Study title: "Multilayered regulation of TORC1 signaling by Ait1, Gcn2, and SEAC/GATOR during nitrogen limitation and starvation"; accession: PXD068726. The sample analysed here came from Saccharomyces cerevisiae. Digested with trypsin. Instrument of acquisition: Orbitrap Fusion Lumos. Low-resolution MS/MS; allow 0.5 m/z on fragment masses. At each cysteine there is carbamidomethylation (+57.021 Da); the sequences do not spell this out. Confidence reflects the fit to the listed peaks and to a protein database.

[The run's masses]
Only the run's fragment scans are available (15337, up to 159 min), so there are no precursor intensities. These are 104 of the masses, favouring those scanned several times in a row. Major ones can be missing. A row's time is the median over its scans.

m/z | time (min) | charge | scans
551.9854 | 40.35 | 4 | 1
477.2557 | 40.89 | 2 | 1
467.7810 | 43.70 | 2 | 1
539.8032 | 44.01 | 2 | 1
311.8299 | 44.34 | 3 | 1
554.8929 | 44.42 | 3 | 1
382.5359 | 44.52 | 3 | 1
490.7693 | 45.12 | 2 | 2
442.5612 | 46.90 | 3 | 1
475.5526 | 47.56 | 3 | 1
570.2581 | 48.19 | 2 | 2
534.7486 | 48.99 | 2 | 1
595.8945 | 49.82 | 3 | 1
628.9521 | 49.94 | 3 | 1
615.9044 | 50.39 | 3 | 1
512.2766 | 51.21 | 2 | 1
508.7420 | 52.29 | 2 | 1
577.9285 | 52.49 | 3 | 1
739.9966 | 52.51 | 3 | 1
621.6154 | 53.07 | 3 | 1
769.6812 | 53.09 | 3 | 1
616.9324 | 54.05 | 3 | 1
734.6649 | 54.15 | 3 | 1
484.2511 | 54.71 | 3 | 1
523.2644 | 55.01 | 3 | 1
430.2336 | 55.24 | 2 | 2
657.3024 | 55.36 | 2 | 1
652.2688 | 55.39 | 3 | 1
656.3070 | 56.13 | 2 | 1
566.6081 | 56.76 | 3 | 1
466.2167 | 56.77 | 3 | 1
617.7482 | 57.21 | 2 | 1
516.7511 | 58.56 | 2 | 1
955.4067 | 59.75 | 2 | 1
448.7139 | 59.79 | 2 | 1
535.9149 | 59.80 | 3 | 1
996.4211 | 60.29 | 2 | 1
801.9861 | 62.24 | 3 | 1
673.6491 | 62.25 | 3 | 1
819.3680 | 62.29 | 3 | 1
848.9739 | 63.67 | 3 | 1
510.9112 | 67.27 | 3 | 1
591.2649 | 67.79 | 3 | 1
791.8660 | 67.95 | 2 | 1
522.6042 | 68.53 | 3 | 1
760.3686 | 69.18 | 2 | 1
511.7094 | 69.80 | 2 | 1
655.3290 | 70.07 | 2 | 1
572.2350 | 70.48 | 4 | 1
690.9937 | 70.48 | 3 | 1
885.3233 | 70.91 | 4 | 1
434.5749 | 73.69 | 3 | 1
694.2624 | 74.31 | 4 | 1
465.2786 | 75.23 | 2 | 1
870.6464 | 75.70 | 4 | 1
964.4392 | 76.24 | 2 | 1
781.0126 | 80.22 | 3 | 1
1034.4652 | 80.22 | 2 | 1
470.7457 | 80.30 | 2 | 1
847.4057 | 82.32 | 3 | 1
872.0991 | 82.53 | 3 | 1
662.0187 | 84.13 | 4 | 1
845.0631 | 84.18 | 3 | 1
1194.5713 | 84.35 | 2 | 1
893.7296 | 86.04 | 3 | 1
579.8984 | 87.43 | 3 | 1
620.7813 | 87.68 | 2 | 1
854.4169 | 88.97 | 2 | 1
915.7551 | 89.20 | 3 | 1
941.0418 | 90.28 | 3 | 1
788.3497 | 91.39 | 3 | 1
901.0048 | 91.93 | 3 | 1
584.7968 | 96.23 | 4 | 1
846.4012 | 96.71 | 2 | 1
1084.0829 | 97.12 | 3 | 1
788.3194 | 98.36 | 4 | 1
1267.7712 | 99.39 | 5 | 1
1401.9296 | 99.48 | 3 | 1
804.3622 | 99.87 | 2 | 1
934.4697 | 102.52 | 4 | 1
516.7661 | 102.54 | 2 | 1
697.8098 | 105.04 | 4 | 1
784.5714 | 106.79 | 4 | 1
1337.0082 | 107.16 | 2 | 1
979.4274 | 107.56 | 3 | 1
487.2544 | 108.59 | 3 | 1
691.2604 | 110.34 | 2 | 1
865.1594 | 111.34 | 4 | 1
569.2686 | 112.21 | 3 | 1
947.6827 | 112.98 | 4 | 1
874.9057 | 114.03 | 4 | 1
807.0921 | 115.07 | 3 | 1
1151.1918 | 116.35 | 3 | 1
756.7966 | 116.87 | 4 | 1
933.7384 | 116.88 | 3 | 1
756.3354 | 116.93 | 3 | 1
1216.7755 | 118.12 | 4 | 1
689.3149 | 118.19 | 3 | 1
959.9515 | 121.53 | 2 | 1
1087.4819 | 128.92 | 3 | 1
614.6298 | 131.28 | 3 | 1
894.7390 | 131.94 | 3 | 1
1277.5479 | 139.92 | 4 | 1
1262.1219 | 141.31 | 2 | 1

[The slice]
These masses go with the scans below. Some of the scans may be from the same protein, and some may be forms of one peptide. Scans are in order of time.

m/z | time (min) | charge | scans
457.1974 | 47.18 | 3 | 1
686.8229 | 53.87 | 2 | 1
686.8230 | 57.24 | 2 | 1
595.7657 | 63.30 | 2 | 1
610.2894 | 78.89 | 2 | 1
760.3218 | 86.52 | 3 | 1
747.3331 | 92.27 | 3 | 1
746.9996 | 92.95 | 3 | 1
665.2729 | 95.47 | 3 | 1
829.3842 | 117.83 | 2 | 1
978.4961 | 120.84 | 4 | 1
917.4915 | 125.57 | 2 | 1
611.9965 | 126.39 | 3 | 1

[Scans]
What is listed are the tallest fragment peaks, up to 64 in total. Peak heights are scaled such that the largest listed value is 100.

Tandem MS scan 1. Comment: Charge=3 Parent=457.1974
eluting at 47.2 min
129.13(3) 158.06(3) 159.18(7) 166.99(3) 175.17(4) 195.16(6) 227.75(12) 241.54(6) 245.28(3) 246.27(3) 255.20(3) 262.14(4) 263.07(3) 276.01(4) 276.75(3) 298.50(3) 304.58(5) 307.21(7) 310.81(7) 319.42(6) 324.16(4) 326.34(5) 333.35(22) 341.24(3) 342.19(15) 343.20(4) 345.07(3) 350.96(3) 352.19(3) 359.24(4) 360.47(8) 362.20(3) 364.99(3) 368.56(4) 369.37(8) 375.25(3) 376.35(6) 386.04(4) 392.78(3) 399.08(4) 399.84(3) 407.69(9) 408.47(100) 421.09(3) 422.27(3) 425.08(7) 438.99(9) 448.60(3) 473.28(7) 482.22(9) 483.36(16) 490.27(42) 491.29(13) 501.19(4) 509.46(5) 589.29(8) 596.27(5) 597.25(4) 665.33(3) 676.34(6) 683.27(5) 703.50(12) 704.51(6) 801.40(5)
Suggested sequence: HGFT(ph)GNSVNNSR, probable, 90%; or HGFTGNS(ph)VNNSR, unlikely, 10%
The doubt is over which residue is modified.
From: Actin-regulating kinase PRK1 (PRK1, P40494)
What each peak is (first sequence): 175.17 y1 +R | 490.27 y4 +NNS | 589.29 y5 +V | 676.34 y6 +S | 195.16 b2 +HG | 342.19 b3 +F | 359.24 y3-NH3 | 473.28 y4-NH3 | 324.16 b3-H2O | 482.22 b5-H3PO4 | 596.27 b6-H3PO4 | 683.27 b7-H3PO4 | 491.29 y4 isotope

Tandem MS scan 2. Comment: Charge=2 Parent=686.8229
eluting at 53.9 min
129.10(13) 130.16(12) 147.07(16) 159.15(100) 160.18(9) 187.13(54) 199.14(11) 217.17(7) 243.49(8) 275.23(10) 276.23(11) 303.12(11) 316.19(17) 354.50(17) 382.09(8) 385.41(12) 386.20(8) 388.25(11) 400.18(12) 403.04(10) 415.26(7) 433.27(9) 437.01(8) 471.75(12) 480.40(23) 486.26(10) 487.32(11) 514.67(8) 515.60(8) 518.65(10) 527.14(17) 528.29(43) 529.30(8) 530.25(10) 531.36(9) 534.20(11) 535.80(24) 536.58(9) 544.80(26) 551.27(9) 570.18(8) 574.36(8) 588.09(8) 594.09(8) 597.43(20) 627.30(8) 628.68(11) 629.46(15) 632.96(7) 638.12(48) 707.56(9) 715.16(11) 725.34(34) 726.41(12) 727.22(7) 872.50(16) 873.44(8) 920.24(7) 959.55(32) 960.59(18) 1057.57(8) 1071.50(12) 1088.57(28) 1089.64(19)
Suggested sequence: SVESFQS(ph)PQRK, confident, 99%
From: Actin-regulating kinase PRK1 (PRK1, P40494)
What each peak is: 147.07 y1 +K | 303.12 y2 +R | 528.29 y4 +PQ | 1057.57 y8 | 187.13 b2 +SV | 316.19 b3 +E | 403.04 b4 +S | 129.10 y1-H2O | 597.43 y5-H3PO4 | 725.34 y6-H3PO4 | 872.50 y7-H3PO4 | 437.01 y7-H3PO4++ | 959.55 y8-H3PO4 | 480.40 y8-H3PO4++ | 1088.57 y9-H3PO4 | 159.15 a2 | 638.12 precursor-H3PO4++ | 726.41 y6-H3PO4 isotope | 873.44 y7-H3PO4 isotope | 960.59 y8-H3PO4 isotope | 1089.64 y9-H3PO4 isotope

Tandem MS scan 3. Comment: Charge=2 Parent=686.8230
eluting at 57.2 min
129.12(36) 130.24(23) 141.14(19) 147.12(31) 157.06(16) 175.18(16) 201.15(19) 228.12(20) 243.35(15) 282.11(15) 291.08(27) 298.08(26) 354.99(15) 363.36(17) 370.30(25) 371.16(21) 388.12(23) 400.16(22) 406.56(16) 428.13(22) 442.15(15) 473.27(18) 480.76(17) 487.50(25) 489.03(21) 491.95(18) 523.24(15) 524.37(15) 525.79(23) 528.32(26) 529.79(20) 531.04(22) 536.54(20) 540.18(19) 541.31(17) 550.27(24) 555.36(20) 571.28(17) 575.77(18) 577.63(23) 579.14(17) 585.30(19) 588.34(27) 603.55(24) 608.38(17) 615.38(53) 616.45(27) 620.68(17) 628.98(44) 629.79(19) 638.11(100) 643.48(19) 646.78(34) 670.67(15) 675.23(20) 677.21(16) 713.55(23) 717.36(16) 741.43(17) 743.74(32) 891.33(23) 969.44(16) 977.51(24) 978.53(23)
Suggested sequence: S(ph)VESFQSPQRK, confident, 98%
From: Actin-regulating kinase PRK1 (PRK1, P40494)
What each peak is: 147.12 y1 +K | 528.32 y4 +PQR | 615.38 y5 +S | 977.51 y8 +SFQ | 603.55 y10++ +VE | 129.12 y1-H2O | 298.08 b3-H3PO4 | 638.11 precursor-H3PO4++ | 616.45 y5 isotope

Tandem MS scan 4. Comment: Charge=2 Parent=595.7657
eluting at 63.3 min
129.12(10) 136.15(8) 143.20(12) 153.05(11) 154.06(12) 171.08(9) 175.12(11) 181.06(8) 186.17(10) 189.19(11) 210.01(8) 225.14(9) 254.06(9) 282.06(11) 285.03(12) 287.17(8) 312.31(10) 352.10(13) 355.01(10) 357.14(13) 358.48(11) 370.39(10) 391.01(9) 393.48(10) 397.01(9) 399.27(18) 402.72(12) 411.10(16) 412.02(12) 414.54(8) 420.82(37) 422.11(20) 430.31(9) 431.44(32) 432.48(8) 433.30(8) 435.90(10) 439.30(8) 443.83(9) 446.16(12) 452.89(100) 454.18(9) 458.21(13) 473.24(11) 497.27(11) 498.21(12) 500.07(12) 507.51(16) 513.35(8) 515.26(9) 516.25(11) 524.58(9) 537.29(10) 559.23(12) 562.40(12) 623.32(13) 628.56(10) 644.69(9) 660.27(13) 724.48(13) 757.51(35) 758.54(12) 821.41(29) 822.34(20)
Suggested sequence: TST(ph)PTTM(ox)LSR, likely, 80%; or T(ph)STPTTM(ox)LSR, unlikely, 10%; or TS(ph)TPTTM(ox)LSR, unlikely, 10%
The doubt is over which residue is modified.
From: Regulatory protein MIG1 (MIG1, P27705)
What each peak is (first sequence): 175.12 y1 +R | 623.32 y5 | 312.31 y5++ | 724.48 y6 +T | 821.41 y7 +P | 189.19 b2 +TS | 452.89 y8-H3PO4++ | 171.08 b2-H2O | 352.10 b3-H2O

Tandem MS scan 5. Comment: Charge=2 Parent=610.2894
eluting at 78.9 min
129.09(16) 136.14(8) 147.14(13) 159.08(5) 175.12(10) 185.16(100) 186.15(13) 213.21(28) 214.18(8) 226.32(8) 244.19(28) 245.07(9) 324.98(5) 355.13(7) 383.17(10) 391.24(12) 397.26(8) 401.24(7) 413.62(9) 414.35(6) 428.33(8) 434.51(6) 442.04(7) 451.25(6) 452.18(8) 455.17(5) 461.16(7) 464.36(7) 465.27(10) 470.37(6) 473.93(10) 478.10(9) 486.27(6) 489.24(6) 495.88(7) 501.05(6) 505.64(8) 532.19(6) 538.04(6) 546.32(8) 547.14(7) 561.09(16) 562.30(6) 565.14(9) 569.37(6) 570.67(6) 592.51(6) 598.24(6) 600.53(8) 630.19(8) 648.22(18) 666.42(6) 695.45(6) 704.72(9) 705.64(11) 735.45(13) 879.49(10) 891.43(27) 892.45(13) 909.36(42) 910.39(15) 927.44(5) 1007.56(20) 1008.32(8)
Suggested sequence: LVSSS(ph)TSSFPK, possible, 40%; or LVSS(ph)STSSFPK, unlikely, 20%; or LVSSST(ph)SSFPK, unlikely, 15%; or LVSSSTS(ph)SFPK, unlikely, 10%
The doubt is over which residue is modified.
From: Actin-regulating kinase PRK1 (PRK1, P40494)
What each peak is (first sequence): 147.14 y1 +K | 244.19 y2 +P | 391.24 y3 +F | 666.42 y6 +TSS | 1007.56 y9 +SSS(ph) | 213.21 b2 +LV | 129.09 y1-H2O | 735.45 y7-H3PO4 | 909.36 y9-H3PO4 | 185.16 a2 | 910.39 y9-H3PO4 isotope

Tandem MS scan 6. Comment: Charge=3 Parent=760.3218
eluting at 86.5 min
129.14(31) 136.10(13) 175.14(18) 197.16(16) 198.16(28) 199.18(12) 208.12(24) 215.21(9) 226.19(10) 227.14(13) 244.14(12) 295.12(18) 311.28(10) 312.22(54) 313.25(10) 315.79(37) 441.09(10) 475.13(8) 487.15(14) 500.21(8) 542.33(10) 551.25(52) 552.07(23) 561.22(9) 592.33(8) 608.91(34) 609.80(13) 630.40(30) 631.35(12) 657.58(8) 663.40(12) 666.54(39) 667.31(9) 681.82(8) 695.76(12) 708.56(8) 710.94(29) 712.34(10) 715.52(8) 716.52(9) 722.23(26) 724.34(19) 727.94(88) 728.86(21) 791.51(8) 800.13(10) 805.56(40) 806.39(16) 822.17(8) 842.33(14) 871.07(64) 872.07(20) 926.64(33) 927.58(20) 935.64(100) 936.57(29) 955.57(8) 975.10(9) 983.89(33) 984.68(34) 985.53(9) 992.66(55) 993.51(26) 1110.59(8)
Suggested sequence: S(ph)KNEMYDDDELNDLGRER, confident, 99%
From: Na(+)/H(+) antiporter (NHA1, Q99271)
What each peak is: 175.14 y1 +R | 630.40 y5 | 315.79 y5++ | 551.25 y9++ | 608.91 y10++ +D | 666.54 y11++ +D | 805.56 y13++ +YD | 871.07 y14++ +M | 935.64 y15++ +E | 992.66 y16++ +N | 710.94 b11++ | 500.21 y4-NH3 | 842.33 y7-NH3 | 955.57 y8-NH3 | 198.16 b2-H3PO4 | 312.22 b3-H3PO4 | 441.09 b4-H3PO4 | 727.94 precursor-H3PO4+++ | 136.10 imm Y | 631.35 y5 isotope

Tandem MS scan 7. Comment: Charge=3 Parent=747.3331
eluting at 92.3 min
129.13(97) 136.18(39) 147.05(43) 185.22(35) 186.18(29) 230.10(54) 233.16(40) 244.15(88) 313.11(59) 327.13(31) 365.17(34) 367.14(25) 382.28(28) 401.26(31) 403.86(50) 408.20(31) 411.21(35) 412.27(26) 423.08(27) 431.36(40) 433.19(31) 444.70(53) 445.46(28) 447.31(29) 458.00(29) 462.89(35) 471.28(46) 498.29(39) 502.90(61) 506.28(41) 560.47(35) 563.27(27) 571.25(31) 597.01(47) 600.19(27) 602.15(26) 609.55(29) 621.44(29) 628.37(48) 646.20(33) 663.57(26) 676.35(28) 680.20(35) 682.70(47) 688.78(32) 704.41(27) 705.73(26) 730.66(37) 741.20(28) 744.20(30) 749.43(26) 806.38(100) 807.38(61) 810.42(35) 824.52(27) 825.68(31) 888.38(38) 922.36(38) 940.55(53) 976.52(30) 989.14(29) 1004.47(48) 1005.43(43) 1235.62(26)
Suggested sequence: TKFEIGESGGNDPYM(ox)VSS(ph)PK at M+1, probable, 95%
From: Regulatory protein MIG1 (MIG1, P27705)
What each peak is: 147.05 y1 +K | 244.15 y2 +P | 411.21 y3 +S(ph) | 498.29 y4 +S | 744.20 y6 +M(ox)V | 1004.47 y8 +PY | 646.20 y11++ +GND | 230.10 b2 +TK | 506.28 b4 +FE | 676.35 b6 +IG | 1235.62 b12 | 129.13 y1-H2O | 313.11 y3-H3PO4 | 609.55 b12-H2O++ | 741.20 precursor-H2O+++ | 136.18 imm Y

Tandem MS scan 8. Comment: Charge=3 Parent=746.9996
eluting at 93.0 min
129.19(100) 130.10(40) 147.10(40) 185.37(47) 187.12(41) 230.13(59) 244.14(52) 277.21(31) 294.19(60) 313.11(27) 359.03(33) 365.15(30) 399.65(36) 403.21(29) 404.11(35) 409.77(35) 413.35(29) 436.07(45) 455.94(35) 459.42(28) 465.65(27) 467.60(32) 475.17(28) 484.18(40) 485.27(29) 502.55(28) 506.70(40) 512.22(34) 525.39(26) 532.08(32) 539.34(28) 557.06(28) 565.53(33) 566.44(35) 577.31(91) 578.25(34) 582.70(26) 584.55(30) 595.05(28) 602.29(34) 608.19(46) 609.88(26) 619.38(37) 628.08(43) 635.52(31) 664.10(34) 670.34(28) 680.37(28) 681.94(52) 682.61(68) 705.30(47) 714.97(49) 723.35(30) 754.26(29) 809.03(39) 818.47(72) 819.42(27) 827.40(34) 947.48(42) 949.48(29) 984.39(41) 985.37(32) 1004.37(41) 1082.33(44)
Suggested sequence: TKFEIGESGGNDPYM(ox)VSS(ph)PK, likely, 75%; or TKFEIGESGGNDPYM(ox)VS(ph)SPK, unlikely, 15%; or TKFEIGESGGNDPY(ph)M(ox)VSSPK, unlikely, 10%
The doubt is over which residue is modified.
From: Regulatory protein MIG1 (MIG1, P27705)
What each peak is (first sequence): 147.10 y1 +K | 244.14 y2 +P | 1004.37 y8 | 230.13 b2 +TK | 619.38 b5 +FEI | 403.21 b7++ +GE | 949.48 b9 +SG | 475.17 b9++ | 313.11 y3-H3PO4

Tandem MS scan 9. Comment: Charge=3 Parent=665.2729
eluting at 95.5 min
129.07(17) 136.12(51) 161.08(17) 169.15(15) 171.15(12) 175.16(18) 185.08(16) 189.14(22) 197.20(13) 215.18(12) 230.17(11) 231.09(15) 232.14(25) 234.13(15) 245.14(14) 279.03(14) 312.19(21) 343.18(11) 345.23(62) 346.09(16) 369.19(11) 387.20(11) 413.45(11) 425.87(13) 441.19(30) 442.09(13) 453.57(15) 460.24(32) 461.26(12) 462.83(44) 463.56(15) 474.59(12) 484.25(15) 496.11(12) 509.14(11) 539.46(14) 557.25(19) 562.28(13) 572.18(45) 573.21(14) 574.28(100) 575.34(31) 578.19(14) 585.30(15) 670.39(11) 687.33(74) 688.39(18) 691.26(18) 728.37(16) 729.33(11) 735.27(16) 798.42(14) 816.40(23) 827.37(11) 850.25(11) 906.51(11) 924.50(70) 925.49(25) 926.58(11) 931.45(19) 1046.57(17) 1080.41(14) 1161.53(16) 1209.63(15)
Relative to scan 6, this peptide measures about 285.15 Da lighter. The peaks in common include that scan's y1. Shifted by that mass, divided by the ion's charge: that scan's y5 to 345.23 (y3 here), y14++ to 728.37 (y12++ here).
Suggested sequence: S(ph)KNEMYDDDELNDLGR, confident, 99%
From: Na(+)/H(+) antiporter (NHA1, Q99271)
What each peak is: 175.16 y1 +R | 232.14 y2 +G | 345.23 y3 +L | 460.24 y4 +D | 574.28 y5 +N | 687.33 y6 +L | 816.40 y7 +E | 931.45 y8 +D | 1046.57 y9 +D | 1161.53 y10 +D | 728.37 y12++ +MY | 474.59 b7++ | 557.25 y5-NH3 | 670.39 y6-NH3 | 798.42 y7-H2O | 279.03 b2-NH3 | 312.19 b3-H3PO4 | 441.19 b4-H3PO4 | 735.27 b6-H3PO4 | 425.87 b7-H3PO4++ | 1080.41 b9-H3PO4 | 572.18 b5-H3PO4 or y10-H2O++ | 850.25 b7-H3PO4 or y14++ | 136.12 imm Y | 461.26 y4 isotope | 575.34 y5 isotope | 688.39 y6 isotope

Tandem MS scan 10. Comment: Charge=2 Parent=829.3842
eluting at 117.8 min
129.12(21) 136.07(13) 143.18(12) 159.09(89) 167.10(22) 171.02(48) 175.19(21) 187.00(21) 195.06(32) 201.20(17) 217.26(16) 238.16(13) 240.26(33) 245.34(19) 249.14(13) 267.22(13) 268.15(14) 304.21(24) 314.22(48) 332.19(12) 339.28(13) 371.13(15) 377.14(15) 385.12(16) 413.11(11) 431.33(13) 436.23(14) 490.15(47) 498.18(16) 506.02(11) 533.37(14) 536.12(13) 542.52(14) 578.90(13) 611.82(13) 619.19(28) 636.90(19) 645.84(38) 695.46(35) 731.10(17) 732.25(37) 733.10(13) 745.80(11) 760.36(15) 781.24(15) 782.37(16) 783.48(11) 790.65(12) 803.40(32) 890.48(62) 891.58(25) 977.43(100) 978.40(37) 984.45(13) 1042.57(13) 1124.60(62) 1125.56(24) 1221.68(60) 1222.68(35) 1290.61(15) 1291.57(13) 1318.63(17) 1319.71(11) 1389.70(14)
Suggested sequence: VAVS(ph)PFSSALEGEER, confident, 99%
From: Guanine nucleotide-binding protein subunit beta 2 (GPB2, P39717)
What each peak is: 175.19 y1 +R | 304.21 y2 +E | 490.15 y4 +GE | 619.19 y5 +E | 732.25 y6 +L | 803.40 y7 +A | 890.48 y8 +S | 977.43 y9 +S | 1124.60 y10 +F | 1221.68 y11 +P | 171.02 b2 +VA | 1290.61 y12-H3PO4 | 645.84 y12-H3PO4++ | 1389.70 y13-H3PO4 | 731.10 y14-H3PO4++ | 339.28 b4-H3PO4 | 436.23 b5-H3PO4 | 143.18 a2 | 733.10 y6 isotope | 891.58 y8 isotope | 978.40 y9 isotope | 1125.56 y10 isotope | 1222.68 y11 isotope | 1291.57 y12-H3PO4 isotope

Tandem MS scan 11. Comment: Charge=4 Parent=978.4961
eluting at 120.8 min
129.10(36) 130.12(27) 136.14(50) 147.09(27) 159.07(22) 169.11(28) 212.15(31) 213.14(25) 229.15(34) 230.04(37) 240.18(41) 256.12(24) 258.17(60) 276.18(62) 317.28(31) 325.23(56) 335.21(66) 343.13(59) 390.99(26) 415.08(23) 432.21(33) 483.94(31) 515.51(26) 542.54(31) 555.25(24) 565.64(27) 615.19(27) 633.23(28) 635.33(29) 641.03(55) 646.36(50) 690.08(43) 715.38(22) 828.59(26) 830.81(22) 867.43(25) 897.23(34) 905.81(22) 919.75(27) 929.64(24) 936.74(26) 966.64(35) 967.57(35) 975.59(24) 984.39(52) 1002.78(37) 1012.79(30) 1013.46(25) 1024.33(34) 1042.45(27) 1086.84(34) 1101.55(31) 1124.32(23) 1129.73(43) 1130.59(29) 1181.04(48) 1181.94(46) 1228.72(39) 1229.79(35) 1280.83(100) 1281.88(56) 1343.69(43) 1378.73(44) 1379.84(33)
Suggested sequence: VSAINRPNNYVDSETQTIDNMAVPNLKLS(ph)PTITSK, probable, 95%
From: Actin-regulating kinase PRK1 (PRK1, P40494)
What each peak is: 147.09 y1 +K | 335.21 y3 +TS | 646.36 y6 +PTI | 1378.73 y12 | 690.08 y12++ | 1181.04 y31+++ | 258.17 b3 +VSA | 966.64 b9 | 483.94 b9++ | 1129.73 b10 +Y | 565.64 b10++ | 1228.72 b11 +V | 615.19 b11++ | 1343.69 b12 +D | 830.81 b15++ +SET | 129.10 y1-H2O | 715.38 y7-H3PO4 | 828.59 y8-H3PO4 | 1280.83 y12-H3PO4 | 169.11 b2-H2O | 240.18 b3-H2O | 936.74 b17-H2O++ | 159.07 a2 | 136.14 imm Y | 1130.59 b10 isotope | 1229.79 b11 isotope | 1281.88 y12-H3PO4 isotope | 1379.84 y12 isotope

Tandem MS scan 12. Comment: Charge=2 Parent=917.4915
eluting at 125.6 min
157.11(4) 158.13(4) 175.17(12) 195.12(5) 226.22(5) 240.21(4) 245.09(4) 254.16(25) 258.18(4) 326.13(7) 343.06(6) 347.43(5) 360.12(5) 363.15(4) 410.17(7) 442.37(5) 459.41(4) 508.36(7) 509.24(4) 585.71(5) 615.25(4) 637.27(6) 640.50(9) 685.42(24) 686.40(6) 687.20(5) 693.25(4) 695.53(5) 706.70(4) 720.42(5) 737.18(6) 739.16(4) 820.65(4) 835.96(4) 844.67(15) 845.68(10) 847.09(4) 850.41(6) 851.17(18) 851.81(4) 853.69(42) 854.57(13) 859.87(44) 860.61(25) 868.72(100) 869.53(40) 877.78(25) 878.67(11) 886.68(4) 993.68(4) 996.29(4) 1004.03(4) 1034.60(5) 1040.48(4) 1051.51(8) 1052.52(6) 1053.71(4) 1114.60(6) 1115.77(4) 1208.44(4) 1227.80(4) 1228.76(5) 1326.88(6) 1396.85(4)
Suggested sequence: no reliable match

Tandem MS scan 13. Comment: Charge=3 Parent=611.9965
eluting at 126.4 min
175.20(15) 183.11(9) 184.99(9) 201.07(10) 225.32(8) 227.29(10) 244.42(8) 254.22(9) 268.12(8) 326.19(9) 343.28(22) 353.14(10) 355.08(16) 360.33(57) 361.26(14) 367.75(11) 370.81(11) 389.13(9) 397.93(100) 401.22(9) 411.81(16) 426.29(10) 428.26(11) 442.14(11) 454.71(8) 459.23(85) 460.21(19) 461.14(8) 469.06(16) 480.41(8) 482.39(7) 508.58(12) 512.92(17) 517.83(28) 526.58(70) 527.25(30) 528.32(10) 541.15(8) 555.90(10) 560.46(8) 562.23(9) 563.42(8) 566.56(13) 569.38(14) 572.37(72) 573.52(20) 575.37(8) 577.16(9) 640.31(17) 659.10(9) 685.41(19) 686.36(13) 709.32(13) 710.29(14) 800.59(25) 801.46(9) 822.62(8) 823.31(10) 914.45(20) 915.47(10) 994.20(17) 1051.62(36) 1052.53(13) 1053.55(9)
Suggested sequence: RPSSVLS(ph)LNDLLVGQR, confident, 98%
From: Regulatory protein MIG1 (MIG1, P27705)
What each peak is: 175.20 y1 +R | 360.33 y3 +GQ | 459.23 y4 +V | 572.37 y5 +L | 685.41 y6 +L | 914.45 y8 +ND | 254.22 b2 +RP | 428.26 b4 +SS | 527.25 b5 +V | 640.31 b6 +L | 517.83 b9++ +S(ph)LN | 575.37 b10++ +D | 709.32 b7-H3PO4 | 411.81 b8-H3PO4++ | 1051.62 b10-H3PO4 | 526.58 b10-H3PO4++ | 361.26 y3 isotope | 460.21 y4 isotope | 528.32 b5 isotope | 573.52 y5 isotope | 915.47 y8 isotope | 1052.53 b10-H3PO4 isotope

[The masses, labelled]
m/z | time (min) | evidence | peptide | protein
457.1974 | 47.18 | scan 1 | HGFT(ph)GNSVNNSR (site uncertain) | PRK1
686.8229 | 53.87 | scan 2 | SVESFQS(ph)PQRK | PRK1
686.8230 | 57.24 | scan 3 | S(ph)VESFQSPQRK | PRK1
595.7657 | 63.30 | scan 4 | TST(ph)PTTM(ox)LSR (site uncertain) | MIG1
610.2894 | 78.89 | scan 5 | LVSSS(ph)TSSFPK (site uncertain) | PRK1
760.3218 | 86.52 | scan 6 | S(ph)KNEMYDDDELNDLGRER | NHA1
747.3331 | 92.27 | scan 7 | TKFEIGESGGNDPYM(ox)VSS(ph)PK at M+1 | MIG1
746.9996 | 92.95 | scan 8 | TKFEIGESGGNDPYM(ox)VSS(ph)PK (site uncertain) | MIG1
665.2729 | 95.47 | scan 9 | S(ph)KNEMYDDDELNDLGR | NHA1
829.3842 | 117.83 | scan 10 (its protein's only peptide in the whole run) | VAVS(ph)PFSSALEGEER | GPB2 (rests on one peptide)
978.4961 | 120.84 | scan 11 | VSAINRPNNYVDSETQTIDNMAVPNLKLS(ph)PTITSK | PRK1
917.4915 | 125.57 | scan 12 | unknown | -
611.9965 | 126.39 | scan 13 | RPSSVLS(ph)LNDLLVGQR | MIG1

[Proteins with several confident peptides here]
- Scans 1, 2, 3, 5 and 11: 4 peptides of Actin-regulating kinase PRK1 (PRK1, P40494). These scans cover residues 428-438, 456-490, 550-561 and 581-591 of its 810 residues.
- Scans 4, 7, 8 and 13: 3 peptides of Regulatory protein MIG1 (MIG1, P27705). These scans cover residues 162-181, 308-323 and 369-378 of its 504 residues.
- Scans 6 and 9: 2 peptides of Na(+)/H(+) antiporter (NHA1, Q99271). These scans cover residues 568-585 of its 985 residues.